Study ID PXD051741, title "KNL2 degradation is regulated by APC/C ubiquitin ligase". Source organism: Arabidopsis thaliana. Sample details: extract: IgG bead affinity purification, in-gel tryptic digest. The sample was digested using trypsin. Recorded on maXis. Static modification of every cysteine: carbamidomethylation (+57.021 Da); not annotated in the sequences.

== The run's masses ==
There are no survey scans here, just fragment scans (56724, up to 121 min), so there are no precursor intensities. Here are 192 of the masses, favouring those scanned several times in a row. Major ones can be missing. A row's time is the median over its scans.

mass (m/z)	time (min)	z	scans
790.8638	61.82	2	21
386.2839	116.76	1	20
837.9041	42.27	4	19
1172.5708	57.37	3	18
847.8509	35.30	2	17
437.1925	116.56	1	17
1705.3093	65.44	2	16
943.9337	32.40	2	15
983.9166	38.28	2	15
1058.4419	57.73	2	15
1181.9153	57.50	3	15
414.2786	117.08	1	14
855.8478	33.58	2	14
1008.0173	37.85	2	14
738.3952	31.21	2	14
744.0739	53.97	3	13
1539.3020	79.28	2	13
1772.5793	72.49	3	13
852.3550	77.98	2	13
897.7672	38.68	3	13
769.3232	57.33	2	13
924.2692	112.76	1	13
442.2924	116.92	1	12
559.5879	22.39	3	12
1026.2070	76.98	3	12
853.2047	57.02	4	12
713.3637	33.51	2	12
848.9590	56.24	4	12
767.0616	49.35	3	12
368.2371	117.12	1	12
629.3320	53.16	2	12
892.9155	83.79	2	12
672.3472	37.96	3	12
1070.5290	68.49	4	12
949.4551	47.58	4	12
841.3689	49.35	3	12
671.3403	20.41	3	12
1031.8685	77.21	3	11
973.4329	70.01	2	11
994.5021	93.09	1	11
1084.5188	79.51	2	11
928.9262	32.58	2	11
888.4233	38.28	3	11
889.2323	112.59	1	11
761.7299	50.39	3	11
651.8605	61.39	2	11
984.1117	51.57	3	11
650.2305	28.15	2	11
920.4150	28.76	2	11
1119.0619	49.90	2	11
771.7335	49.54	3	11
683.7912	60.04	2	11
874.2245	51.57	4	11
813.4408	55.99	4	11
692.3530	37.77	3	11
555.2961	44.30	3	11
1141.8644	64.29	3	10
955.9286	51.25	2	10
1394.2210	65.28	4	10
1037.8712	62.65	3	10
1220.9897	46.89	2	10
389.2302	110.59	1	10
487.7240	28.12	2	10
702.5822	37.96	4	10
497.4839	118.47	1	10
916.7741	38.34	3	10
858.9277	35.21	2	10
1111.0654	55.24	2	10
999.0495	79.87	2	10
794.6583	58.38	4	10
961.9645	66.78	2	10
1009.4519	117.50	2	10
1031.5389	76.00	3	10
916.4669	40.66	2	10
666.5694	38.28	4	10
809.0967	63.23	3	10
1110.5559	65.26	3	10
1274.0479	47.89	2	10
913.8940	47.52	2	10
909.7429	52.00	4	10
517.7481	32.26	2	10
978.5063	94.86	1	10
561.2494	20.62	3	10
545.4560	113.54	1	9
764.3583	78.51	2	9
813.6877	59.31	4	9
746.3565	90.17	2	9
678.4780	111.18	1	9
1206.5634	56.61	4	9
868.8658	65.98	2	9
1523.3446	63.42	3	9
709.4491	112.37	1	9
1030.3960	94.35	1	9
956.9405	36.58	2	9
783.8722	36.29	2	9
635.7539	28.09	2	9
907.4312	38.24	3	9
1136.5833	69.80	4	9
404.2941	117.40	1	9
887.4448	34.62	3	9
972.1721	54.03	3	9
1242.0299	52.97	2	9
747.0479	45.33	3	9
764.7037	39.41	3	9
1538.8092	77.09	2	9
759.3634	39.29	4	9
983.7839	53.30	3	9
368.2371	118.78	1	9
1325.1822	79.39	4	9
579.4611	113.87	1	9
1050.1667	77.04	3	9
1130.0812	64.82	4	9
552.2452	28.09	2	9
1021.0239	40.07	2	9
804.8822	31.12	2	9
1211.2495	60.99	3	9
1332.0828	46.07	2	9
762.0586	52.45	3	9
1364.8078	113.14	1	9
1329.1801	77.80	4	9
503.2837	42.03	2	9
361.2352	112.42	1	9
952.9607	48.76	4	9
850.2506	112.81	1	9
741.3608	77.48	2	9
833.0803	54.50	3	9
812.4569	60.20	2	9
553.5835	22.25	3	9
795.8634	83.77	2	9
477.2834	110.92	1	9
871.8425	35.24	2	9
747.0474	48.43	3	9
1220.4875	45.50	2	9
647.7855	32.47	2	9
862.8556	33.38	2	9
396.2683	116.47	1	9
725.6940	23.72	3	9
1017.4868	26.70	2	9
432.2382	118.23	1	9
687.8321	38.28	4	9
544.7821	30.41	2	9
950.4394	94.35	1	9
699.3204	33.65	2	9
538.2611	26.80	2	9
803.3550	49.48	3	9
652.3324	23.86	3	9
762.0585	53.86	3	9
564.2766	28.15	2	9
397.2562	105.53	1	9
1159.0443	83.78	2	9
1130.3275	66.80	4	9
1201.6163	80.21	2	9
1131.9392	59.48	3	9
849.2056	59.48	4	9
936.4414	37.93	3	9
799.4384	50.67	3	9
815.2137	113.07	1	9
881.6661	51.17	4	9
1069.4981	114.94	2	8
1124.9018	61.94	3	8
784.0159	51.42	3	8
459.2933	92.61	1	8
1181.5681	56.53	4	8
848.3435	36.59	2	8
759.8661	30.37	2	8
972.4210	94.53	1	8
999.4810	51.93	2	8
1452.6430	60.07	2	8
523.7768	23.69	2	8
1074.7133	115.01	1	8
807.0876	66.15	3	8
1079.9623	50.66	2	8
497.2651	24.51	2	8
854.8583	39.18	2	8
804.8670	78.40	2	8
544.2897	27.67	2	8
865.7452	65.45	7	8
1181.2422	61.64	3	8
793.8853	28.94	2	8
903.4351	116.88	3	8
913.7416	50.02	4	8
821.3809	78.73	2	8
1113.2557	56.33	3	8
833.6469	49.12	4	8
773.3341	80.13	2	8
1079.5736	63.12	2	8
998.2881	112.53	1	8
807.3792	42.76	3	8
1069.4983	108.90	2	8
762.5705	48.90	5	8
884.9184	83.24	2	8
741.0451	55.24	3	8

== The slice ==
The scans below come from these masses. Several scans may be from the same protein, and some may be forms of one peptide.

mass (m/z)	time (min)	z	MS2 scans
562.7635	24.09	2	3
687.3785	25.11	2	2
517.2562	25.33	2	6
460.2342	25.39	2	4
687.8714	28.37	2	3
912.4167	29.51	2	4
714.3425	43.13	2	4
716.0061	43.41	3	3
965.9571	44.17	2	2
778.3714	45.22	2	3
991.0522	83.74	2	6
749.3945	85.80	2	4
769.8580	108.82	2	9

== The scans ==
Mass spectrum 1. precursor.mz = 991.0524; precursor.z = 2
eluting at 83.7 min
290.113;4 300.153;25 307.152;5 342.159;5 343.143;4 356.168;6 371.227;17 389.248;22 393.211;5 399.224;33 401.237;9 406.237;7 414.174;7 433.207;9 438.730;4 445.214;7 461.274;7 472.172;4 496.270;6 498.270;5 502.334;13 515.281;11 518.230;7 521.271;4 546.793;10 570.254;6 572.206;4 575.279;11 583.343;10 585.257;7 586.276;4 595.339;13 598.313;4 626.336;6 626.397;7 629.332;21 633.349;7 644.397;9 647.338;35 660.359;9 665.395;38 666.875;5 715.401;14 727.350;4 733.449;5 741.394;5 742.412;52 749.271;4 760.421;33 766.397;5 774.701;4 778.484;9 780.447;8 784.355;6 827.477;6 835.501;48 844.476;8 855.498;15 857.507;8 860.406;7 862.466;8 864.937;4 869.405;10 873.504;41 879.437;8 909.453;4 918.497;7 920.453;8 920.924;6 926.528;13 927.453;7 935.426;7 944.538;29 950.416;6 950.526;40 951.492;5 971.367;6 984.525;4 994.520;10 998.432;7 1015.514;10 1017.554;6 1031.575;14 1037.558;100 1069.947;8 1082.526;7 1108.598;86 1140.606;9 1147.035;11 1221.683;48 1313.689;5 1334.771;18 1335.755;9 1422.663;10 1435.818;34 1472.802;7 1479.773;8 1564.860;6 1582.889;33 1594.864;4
Peptide matches:
#1 ALDVFTLLASDGIYITLR | 99%
Source protein: Kinetochore-associated protein KNL-2 homolog (KNL2, F4KCE9)
Interpreted peaks:
300.153	b3
371.227	a4
389.248	y3
399.224	b4
461.274	internal VFTL
502.334	y4
629.332	b6-H2O
647.338	b6
665.395	y5
742.412	b7-H2O
760.421	b7
778.484	y6
835.501	y7
855.498	b8-H2O
873.504	b8
926.528	b9-H2O
944.538	b9
950.526	y8
1031.575	b10
1037.558	y9
1108.598	y10
1221.683	y11
1334.771	y12
1435.818	y13
1479.773	b14
1564.860	y14-H2O
1582.889	y14

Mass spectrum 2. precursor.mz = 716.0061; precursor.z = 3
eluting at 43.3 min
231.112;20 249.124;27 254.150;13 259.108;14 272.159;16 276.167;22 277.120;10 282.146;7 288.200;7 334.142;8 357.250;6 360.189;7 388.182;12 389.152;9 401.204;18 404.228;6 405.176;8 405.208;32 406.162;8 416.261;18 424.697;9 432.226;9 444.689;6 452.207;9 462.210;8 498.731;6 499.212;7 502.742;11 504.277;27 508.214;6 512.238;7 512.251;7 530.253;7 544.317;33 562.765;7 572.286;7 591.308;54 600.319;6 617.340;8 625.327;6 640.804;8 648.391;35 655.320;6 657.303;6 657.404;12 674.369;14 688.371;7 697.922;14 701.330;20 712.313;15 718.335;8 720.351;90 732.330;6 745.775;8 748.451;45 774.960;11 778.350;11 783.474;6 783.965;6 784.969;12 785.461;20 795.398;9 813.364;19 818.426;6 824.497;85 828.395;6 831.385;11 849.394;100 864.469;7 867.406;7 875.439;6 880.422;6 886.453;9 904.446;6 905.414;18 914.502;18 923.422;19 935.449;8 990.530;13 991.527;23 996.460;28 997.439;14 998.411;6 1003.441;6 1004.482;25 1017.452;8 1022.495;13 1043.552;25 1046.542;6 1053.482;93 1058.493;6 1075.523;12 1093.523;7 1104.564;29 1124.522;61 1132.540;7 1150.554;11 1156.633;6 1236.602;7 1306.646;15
Peptide matches:
#1 EFEGKQFGVAGFEESVETR | 99%
Source protein: Kinetochore-associated protein KNL-2 homolog (KNL2, F4KCE9)
Interpreted peaks:
249.124	a2
259.108	b2-H2O
276.167	y2
277.120	b2
388.182	y3-NH3
404.228	internal KQF
405.176	internal AGFE
405.208	y3
406.162	b3
424.697	b7-H2O^2
432.226	internal QFGV
462.210	b8^2
498.731	y8^2
502.742	b9-H2O^2
504.277	y4
562.765	y10^2
591.308	y5
640.804	y12^2
701.330	b6-H2O
720.351	y6
778.350	b14^2
813.364	b15-NH3^2
831.385	y7-H2O
849.394	y7
905.414	b8-H2O
923.422	b8
935.449	y17^2
996.460	y8
1004.482	b9-H2O
1022.495	b9
1053.482	y9
1075.523	b10-H2O
1093.523	b10
1124.522	y10
1132.540	b11-H2O
1150.554	b11

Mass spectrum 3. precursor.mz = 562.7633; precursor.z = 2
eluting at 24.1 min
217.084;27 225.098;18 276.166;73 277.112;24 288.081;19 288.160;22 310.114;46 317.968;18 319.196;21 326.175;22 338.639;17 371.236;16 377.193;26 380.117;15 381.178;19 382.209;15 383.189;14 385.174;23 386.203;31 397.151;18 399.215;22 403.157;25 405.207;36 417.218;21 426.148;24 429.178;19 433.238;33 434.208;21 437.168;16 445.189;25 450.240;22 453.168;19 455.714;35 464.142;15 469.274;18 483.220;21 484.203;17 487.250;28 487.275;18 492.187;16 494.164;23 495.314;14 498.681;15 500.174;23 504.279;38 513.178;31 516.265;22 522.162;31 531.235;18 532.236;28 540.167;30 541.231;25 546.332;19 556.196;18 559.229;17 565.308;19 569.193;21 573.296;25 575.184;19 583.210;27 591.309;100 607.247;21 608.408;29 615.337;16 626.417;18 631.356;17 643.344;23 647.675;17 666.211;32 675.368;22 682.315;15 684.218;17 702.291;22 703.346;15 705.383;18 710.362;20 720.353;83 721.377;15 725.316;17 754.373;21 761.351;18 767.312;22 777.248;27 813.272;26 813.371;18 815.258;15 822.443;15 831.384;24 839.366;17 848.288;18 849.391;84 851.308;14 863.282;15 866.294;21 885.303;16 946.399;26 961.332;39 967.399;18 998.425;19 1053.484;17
Against scan 2, the neutral mass is about 1021.48 Da lighter. Shared peaks include that scan's y2, y3, y4, y5, y6, y7 and y9.
Peptide matches:
#1 AGFEESVETR | 99%
Source protein: Kinetochore-associated protein KNL-2 homolog (KNL2, F4KCE9)
Interpreted peaks:
276.166	y2
405.207	y3
445.189	internal EESV
487.250	y4-NH3
504.279	y4
573.296	y5-H2O
591.309	y5
720.353	y6
831.384	y7-H2O
849.391	y7
1053.484	y9

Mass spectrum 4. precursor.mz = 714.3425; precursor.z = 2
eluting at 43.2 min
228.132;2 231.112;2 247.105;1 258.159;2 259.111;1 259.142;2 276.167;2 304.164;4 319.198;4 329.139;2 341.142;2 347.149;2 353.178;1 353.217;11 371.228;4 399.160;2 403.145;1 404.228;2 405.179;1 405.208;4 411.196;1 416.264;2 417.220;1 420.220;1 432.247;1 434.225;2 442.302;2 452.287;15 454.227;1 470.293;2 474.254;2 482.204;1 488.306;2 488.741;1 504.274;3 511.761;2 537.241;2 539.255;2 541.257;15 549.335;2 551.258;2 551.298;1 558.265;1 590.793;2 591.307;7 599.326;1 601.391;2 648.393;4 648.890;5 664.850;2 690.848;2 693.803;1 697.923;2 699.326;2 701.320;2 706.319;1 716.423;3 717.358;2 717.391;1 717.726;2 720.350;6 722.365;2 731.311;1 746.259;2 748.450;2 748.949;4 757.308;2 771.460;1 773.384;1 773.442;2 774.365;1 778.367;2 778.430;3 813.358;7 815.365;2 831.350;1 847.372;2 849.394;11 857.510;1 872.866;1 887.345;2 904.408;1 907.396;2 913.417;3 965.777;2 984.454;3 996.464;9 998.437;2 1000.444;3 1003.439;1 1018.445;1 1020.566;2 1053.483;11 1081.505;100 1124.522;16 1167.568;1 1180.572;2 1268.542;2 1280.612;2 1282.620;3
Relative to scan 3, this peptide measures about 303.16 Da heavier. The peaks in common include that scan's y2, y3, y4, y5, y6, y7 and y9.
Peptide matches:
#1 FGVAGFEESVETR | 99%
Source protein: Kinetochore-associated protein KNL-2 homolog (KNL2, F4KCE9)
Interpreted peaks:
228.132	internal GVA
258.159	y2-H2O
259.142	y2-NH3
276.167	y2
304.164	b3
405.179	internal AGFE
405.208	y3
504.274	y4
591.307	y5
720.350	y6
849.394	y7
996.464	y8
1053.483	y9
1124.522	y10
1280.612	y12

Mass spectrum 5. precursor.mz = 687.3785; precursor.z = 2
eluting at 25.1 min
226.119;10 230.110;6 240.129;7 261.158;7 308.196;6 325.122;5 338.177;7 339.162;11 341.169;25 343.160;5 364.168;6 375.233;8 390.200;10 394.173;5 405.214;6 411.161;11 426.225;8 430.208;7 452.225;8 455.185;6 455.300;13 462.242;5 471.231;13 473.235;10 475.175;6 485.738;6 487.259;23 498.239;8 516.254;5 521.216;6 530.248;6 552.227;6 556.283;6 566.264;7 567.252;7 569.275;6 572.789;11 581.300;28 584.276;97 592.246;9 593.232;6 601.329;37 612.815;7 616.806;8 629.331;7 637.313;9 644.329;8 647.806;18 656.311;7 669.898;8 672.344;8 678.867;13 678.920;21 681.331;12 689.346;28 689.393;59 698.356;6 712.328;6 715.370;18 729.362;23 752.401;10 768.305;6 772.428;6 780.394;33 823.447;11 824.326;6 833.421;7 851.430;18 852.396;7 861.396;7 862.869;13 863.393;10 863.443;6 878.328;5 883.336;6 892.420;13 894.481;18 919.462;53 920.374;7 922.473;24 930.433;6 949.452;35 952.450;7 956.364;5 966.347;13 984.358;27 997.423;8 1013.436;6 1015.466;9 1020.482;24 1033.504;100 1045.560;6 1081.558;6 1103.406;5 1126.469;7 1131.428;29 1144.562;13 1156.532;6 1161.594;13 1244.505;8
Peptide matches:
#1 VLKNGFNPEISR | 99%
Source protein: Kinetochore-associated protein KNL-2 homolog (KNL2, F4KCE9)
Interpreted peaks:
375.233	y3
455.300	b4
572.789	y10-NH3^2
581.300	y10^2
601.329	y5
629.331	y11-NH3^2
678.867	p-NH3^2
715.370	y6
919.462	y8
1033.504	y9
1144.562	y10-NH3
1161.594	y10

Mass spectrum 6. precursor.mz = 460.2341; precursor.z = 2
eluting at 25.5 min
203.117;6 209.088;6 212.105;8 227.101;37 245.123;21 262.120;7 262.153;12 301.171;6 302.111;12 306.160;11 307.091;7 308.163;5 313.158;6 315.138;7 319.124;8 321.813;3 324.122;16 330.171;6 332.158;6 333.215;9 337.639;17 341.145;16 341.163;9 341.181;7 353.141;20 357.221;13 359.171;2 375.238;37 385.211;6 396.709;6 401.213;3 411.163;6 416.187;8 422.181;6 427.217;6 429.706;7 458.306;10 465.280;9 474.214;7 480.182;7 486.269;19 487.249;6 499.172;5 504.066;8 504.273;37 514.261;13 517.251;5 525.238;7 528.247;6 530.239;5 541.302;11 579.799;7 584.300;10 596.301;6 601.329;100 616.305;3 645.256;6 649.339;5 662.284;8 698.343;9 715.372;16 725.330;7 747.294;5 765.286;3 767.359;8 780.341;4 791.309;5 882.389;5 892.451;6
Relative to scan 5, this peptide measures about 454.29 Da lighter. Shared peaks include that scan's y3, y5 and y6.
Peptide matches:
#1 GFNPEISR | 99%
Source protein: Kinetochore-associated protein KNL-2 homolog (KNL2, F4KCE9)
Interpreted peaks:
212.105	internal NP
227.101	internal PE
245.123	y2-NH3
262.120	internal FN
262.153	y2
301.171	y5^2
302.111	b3-NH3
341.145	internal NPE
357.221	y3-H2O
359.171	internal FNP
375.238	y3
416.187	b4
427.217	internal PEIS
486.269	y4-H2O
487.249	y4-NH3
504.273	y4
584.300	y5-NH3
601.329	y5
698.343	y6-NH3
715.372	y6

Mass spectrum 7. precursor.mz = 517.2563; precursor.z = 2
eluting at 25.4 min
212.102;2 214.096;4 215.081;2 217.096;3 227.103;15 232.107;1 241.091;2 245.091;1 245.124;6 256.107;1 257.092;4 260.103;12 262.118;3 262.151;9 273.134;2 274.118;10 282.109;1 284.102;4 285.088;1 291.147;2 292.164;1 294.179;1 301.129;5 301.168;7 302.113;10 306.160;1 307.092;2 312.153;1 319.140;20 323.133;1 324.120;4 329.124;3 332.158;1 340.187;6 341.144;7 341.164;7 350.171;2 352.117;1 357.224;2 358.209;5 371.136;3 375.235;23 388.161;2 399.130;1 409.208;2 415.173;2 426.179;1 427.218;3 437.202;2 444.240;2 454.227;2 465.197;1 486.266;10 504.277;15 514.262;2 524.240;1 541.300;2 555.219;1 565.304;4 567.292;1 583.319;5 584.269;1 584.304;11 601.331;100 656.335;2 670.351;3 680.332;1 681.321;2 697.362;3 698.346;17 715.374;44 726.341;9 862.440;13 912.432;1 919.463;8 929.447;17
Relative to scan 6, this peptide measures about 114.04 Da heavier. Recurring here: scan 6's y2, y3, y4, y5, y5^2 and y6.
Peptide matches:
#1 NGFNPEISR | 99%
Source protein: Kinetochore-associated protein KNL-2 homolog (KNL2, F4KCE9)
Interpreted peaks:
212.102	internal NP
227.103	internal PE
245.124	y2-NH3
262.118	internal FN
262.151	y2
291.147	a3
292.164	y5-H2O^2
301.129	b3-H2O
301.168	y5^2
302.113	b3-NH3
319.140	b3
323.133	internal NPE-H2O
340.187	internal PEI
341.144	internal NPE
357.224	y3-H2O
358.209	y3-NH3
375.235	y3
415.173	b4-H2O
427.218	internal PEIS
454.227	internal NPEI
486.266	y4-H2O
504.277	y4
583.319	y5-H2O
584.304	y5-NH3
601.331	y5
697.362	y6-H2O
698.346	y6-NH3
715.374	y6
862.440	y7
919.463	y8

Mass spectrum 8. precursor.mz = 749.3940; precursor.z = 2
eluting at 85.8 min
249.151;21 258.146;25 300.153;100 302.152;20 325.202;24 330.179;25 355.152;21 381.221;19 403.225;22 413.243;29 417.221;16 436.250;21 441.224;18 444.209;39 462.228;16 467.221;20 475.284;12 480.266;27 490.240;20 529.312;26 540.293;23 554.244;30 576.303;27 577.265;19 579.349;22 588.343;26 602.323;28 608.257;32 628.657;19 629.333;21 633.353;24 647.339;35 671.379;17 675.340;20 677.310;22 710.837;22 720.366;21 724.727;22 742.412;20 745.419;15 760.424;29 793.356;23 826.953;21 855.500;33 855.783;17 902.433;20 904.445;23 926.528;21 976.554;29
Relative to scan 1, this peptide measures about 483.32 Da lighter. Shared peaks include scan 1's b3, b6 and b7. Shifted by that mass: scan 1's y9 to 554.244 (y5 here).
Peptide matches:
#1 ALDVFTLLASDGIY | 90%
Source protein: Kinetochore-associated protein KNL-2 homolog (KNL2, F4KCE9)
Interpreted peaks:
300.153	b3
554.244	y5
629.333	b6-H2O
647.339	b6
742.412	b7-H2O
760.424	b7
855.500	b8-H2O
926.528	b9-H2O

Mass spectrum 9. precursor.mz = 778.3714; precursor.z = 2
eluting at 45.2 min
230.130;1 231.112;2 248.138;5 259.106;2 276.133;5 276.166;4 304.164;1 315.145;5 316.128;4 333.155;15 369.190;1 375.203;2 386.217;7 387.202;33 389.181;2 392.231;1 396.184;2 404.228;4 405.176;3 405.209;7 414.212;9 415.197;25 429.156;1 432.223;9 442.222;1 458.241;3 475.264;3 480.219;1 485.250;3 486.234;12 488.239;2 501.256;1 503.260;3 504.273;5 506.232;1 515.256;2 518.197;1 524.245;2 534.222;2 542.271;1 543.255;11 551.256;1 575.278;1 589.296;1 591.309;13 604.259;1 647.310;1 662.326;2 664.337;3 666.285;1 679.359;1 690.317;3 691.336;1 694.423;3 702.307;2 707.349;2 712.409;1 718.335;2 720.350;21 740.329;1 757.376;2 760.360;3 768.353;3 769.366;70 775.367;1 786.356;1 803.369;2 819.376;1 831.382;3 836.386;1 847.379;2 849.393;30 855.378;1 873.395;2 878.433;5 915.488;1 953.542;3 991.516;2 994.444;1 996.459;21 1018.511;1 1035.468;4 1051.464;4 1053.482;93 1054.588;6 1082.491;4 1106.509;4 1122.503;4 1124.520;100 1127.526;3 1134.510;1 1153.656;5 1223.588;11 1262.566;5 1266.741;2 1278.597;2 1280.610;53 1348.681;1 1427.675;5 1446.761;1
Against scan 4, this peptide measures about 128.06 Da heavier. Recurring here: that scan's y4, y5, y6, y7, y8, y9, y10 and y12. Shifted by that mass: scan 4's b3 to 432.223 (b4 here).
Peptide matches:
#1 QFGVAGFEESVETR | 99%
Source protein: Kinetochore-associated protein KNL-2 homolog (KNL2, F4KCE9)
Interpreted peaks:
248.138	a2
259.106	b2-NH3
276.133	b2
276.166	y2
304.164	internal FGV
315.145	b3-H2O
316.128	b3-NH3
333.155	b3
375.203	internal FGVA
387.202	y3-H2O
404.228	a4
405.176	internal AGFE
405.209	y3
414.212	b4-H2O
415.197	b4-NH3
432.223	b4
475.264	a5
485.250	b5-H2O
486.234	b5-NH3
503.260	b5
504.273	y4
542.271	b6-H2O
543.255	b6-NH3
591.309	y5
679.359	a7
690.317	b7-NH3
707.349	b7
720.350	y6
769.366	p-H2O^2
831.382	y7-H2O
836.386	b8
849.393	y7
996.459	y8
1035.468	y9-H2O
1053.482	y9
1106.509	y10-H2O
1124.520	y10
1134.510	b11-NH3
1223.588	y11
1262.566	b12-H2O
1280.610	y12
1427.675	y13

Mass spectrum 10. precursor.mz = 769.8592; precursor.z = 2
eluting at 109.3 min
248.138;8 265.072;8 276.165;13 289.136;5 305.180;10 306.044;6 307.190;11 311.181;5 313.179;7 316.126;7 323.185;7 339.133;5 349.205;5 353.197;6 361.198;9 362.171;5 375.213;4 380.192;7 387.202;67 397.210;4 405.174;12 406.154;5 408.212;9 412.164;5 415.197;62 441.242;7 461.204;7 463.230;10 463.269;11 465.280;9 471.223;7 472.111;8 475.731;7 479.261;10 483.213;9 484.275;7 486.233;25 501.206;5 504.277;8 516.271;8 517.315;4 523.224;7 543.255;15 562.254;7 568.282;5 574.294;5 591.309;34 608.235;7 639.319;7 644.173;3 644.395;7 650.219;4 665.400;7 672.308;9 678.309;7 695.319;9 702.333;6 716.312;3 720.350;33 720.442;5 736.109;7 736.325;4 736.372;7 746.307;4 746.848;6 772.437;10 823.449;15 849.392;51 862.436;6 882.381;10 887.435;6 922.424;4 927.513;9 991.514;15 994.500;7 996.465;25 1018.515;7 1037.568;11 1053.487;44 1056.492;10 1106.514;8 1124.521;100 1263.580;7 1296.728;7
Compared with scan 9, this peptide measures about 17.02 Da lighter. Recurring here: that scan's y2, y4, y5, y6, y7, y8, y9 and y10. Shifted by that mass: scan 9's b3 to 316.126, b4 to 415.197, b5 to 486.233.
Peptide matches:
#1 (-17.03)-QFGVAGFEESVETR | 99%
Source protein: Kinetochore-associated protein KNL-2 homolog (KNL2, F4KCE9)
Interpreted peaks:
276.165	y2
316.126	b3
387.202	y3-H2O
405.174	internal AGFE
415.197	b4
486.233	b5
504.277	y4
543.255	b6
591.309	y5
672.308	b7-H2O
702.333	y6-H2O
720.350	y6
849.392	y7
996.465	y8
1053.487	y9
1106.514	y10-H2O
1124.521	y10
1263.580	y12-NH3

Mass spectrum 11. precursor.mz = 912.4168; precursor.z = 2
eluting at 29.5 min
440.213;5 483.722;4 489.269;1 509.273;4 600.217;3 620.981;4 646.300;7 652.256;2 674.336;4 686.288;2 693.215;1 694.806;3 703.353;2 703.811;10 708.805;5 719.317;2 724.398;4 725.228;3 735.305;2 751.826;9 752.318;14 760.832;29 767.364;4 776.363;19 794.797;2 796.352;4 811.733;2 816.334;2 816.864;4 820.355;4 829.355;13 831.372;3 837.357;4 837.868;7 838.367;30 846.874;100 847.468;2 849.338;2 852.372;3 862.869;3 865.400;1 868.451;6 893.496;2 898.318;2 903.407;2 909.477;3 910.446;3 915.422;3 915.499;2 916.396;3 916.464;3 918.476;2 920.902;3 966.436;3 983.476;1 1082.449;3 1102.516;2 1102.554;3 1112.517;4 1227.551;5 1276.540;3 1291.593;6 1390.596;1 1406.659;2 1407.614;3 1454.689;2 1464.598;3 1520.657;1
Peptide matches:
#1 (+42.01)-TEPNLDEDGSKSSFQK | 99%
Source protein: Kinetochore-associated protein KNL-2 homolog (KNL2, F4KCE9)
Interpreted peaks:
483.722	y9-NH3^2
509.273	y4
719.317	y13-NH3^2
724.398	y6
767.364	y14-H2O^2
776.363	y14^2
868.451	y8
903.407	p-H2O^2
966.436	y9-NH3
983.476	y9
1112.517	y10
1227.551	y11
1454.689	y13

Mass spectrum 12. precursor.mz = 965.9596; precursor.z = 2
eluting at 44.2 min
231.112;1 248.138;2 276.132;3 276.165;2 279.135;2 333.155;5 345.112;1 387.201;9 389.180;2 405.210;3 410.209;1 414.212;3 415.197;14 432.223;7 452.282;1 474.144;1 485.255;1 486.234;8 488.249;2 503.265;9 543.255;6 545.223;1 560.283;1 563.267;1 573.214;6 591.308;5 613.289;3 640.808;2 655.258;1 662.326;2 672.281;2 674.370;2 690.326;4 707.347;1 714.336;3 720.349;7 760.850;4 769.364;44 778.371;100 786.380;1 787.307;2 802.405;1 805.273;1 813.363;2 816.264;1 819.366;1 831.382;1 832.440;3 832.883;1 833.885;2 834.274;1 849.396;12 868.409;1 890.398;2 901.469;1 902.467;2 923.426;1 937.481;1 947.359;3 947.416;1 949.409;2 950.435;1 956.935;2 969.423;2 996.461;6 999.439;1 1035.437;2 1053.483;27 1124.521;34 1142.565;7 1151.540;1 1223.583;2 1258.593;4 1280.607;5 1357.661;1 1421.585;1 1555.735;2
Peptide matches:
#1 QFGVAGFEESVETRAM(+15.99)R selected as M+1 | 99%
Source protein: Kinetochore-associated protein KNL-2 homolog (KNL2, F4KCE9)
Interpreted peaks:
248.138	a2
276.132	b2
333.155	b3
387.201	internal ETR
414.212	b4-H2O
415.197	b4-NH3
432.223	b4
485.255	b5-H2O
486.234	b5-NH3
503.265	b5
543.255	b6-NH3
560.283	b6
690.326	b7-NH3
707.347	b7
714.336	y12^2
760.850	b14-NH3^2
769.364	b14^2
819.366	b8-NH3
947.416	b9-H2O
956.935	p-NH3^2
1035.437	b10-NH3
1151.540	b11
1223.583	y10

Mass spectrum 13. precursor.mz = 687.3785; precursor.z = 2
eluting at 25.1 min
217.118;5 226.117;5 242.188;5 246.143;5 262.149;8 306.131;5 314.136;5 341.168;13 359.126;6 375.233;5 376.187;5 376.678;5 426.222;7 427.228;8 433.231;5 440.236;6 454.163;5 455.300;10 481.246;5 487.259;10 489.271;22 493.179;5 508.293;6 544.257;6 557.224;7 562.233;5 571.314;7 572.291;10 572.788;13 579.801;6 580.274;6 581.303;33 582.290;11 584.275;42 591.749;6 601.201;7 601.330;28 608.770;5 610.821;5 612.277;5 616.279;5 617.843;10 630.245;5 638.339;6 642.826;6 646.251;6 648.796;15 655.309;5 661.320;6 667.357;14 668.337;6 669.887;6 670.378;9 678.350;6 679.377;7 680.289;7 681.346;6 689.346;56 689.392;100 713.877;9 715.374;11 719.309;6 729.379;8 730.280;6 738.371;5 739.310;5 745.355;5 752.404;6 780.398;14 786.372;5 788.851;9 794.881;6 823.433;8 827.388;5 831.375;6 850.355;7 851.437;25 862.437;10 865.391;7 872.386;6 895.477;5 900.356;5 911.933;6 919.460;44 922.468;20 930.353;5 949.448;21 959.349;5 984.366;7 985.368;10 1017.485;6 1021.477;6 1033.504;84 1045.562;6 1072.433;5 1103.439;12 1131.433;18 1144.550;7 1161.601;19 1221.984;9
The same precursor as scan 5 and at about the same time. The peaks in common include that scan's b4, y3, y5, y6, y8, y9, y10 and y10^2.
Peptide matches:
#1 VLKNGFNPEISR | 99%
Source protein: Kinetochore-associated protein KNL-2 homolog (KNL2, F4KCE9)
Interpreted peaks:
262.149	y2
375.233	y3
427.228	b8-NH3^2
455.300	b4
572.291	y10-H2O^2
572.788	y10-NH3^2
581.303	y10^2
601.330	y5
715.374	y6
862.437	y7
919.460	y8
1033.504	y9
1161.601	y10

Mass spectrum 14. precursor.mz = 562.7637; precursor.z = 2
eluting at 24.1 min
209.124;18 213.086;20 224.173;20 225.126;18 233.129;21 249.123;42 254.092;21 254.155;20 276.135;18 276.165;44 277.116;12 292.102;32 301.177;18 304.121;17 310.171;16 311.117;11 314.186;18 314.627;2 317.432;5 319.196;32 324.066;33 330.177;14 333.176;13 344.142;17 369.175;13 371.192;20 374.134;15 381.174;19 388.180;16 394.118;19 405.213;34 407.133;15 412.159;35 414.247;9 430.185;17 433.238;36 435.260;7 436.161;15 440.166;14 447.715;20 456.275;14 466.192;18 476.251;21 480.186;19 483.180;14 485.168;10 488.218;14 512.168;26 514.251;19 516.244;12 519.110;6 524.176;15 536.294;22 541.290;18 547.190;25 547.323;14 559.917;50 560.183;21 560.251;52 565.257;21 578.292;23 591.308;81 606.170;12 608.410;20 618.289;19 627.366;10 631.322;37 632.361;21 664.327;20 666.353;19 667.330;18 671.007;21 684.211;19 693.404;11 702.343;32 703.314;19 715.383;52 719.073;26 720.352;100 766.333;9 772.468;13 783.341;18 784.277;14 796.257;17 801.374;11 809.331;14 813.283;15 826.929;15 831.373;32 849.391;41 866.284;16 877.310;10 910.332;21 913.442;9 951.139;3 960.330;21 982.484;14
Same precursor as scan 3 and at about the same time. Shared peaks include that scan's y2, y3, y5, y6 and y7.
Peptide matches:
#1 AGFEESVETR | 99%
Source protein: Kinetochore-associated protein KNL-2 homolog (KNL2, F4KCE9)
Interpreted peaks:
276.135	b3
276.165	y2
388.180	y3-NH3
405.213	y3
591.308	y5
702.343	y6-H2O
703.314	y6-NH3
720.352	y6
831.373	y7-H2O
849.391	y7

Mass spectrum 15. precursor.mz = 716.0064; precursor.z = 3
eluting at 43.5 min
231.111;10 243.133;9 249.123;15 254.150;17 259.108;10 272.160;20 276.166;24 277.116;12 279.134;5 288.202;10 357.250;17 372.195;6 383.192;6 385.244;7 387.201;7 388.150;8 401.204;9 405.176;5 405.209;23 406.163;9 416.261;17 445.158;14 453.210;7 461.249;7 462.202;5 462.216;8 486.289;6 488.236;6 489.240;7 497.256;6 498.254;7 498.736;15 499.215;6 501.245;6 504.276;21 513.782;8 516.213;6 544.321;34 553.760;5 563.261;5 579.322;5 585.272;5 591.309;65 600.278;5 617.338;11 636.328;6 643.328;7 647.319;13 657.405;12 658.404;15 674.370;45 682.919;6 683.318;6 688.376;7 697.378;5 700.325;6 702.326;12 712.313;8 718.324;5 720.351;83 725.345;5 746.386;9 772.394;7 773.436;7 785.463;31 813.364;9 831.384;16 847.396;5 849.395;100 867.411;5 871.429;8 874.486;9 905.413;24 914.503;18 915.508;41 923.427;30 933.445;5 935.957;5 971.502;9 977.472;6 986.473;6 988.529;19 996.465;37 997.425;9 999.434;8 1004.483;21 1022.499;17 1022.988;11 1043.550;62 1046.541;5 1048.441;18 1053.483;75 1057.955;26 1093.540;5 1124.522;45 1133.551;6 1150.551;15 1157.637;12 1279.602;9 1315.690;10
Same precursor as scan 2 and at about the same time. Recurring here: that scan's y4, y5, y6, y7, y8, y8^2, y9 and y10.
Peptide matches:
#1 EFEGKQFGVAGFEESVETR | 99%
Source protein: Kinetochore-associated protein KNL-2 homolog (KNL2, F4KCE9)
Interpreted peaks:
249.123	a2
259.108	b2-H2O
276.166	y2
277.116	b2
387.201	y3-H2O
388.150	b3-H2O
405.176	internal AGFE
405.209	y3
406.163	b3
453.210	b8-H2O^2
461.249	internal GKQF
462.216	b8^2
498.736	y8^2
504.276	y4
553.760	y10-H2O^2
591.309	y5
720.351	y6
813.364	b15-NH3^2
831.384	y7-H2O
849.395	y7
905.413	b8-H2O
923.427	b8
996.465	y8
1004.483	b9-H2O
1022.499	b9
1053.483	y9
1093.540	b10
1124.522	y10
1150.551	b11
1279.602	b12-H2O

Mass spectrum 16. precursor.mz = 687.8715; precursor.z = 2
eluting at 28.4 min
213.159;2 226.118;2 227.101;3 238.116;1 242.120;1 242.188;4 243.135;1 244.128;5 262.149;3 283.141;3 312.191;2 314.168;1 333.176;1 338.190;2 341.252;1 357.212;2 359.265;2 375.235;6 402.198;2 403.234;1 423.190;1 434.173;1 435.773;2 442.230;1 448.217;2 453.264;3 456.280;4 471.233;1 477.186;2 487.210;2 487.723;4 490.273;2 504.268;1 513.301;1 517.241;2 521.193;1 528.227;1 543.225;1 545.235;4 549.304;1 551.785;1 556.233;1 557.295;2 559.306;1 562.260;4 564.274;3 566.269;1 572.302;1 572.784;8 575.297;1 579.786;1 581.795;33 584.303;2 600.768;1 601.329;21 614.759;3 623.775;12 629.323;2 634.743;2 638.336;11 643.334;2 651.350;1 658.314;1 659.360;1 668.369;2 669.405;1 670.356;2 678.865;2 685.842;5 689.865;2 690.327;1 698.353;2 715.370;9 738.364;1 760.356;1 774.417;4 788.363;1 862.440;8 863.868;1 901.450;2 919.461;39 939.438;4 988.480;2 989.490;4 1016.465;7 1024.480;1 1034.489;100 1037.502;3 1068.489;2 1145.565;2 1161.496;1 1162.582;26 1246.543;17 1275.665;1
Relative to scan 5, this peptide measures about 0.99 Da heavier. The peaks in common include that scan's y3, y5, y6 and y8. Moved by the same mass, divided by the ion's charge: scan 5's b4 to 456.280, y9 to 1034.489, y10 to 1162.582, y10^2 to 581.795.
Peptide matches:
#1 VLKN(+0.98)GFNPEISR | 99%
Source protein: Kinetochore-associated protein KNL-2 homolog (KNL2, F4KCE9)
Interpreted peaks:
213.159	b2
227.101	internal PE
242.188	internal LK
243.135	internal EI
244.128	internal KN(+0.98)
262.149	y2
341.252	b3
357.212	internal LKN(+0.98)
375.235	y3
448.217	internal KN(+0.98)GF
456.280	b4
513.301	b5
557.295	b10^2
572.784	y10-H2O^2
581.795	y10^2
584.303	y5-NH3
601.329	y5
638.336	y11^2
678.865	p-H2O^2
715.370	y6
774.417	b7
862.440	y7
901.450	y8-H2O
919.461	y8
1034.489	y9
1145.565	y10-NH3
1162.582	y10
1275.665	y11

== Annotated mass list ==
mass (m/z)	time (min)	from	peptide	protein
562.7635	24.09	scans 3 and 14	AGFEESVETR	KNL2
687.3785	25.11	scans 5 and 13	VLKNGFNPEISR	KNL2
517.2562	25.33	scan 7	NGFNPEISR	KNL2
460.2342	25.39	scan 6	GFNPEISR	KNL2
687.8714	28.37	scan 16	VLKN(+0.98)GFNPEISR	KNL2
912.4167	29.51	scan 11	(+42.01)-TEPNLDEDGSKSSFQK	KNL2
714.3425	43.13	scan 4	FGVAGFEESVETR	KNL2
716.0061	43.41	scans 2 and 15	EFEGKQFGVAGFEESVETR	KNL2
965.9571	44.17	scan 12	QFGVAGFEESVETRAM(+15.99)R selected as M+1	KNL2
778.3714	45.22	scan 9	QFGVAGFEESVETR	KNL2
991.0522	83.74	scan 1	ALDVFTLLASDGIYITLR	KNL2
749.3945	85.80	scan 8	ALDVFTLLASDGIY	KNL2
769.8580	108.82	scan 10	(-17.03)-QFGVAGFEESVETR	KNL2

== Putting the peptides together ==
- Scans 1, 2, 3, 4, 5, 6, 7, 8, 9, 10, 11, 12, 13, 14, 15 and 16: 11 peptides of Kinetochore-associated protein KNL-2 homolog (KNL2, F4KCE9). These scans cover residues 2-17, 32-53, 63-80 and 88-99 of its 598 residues.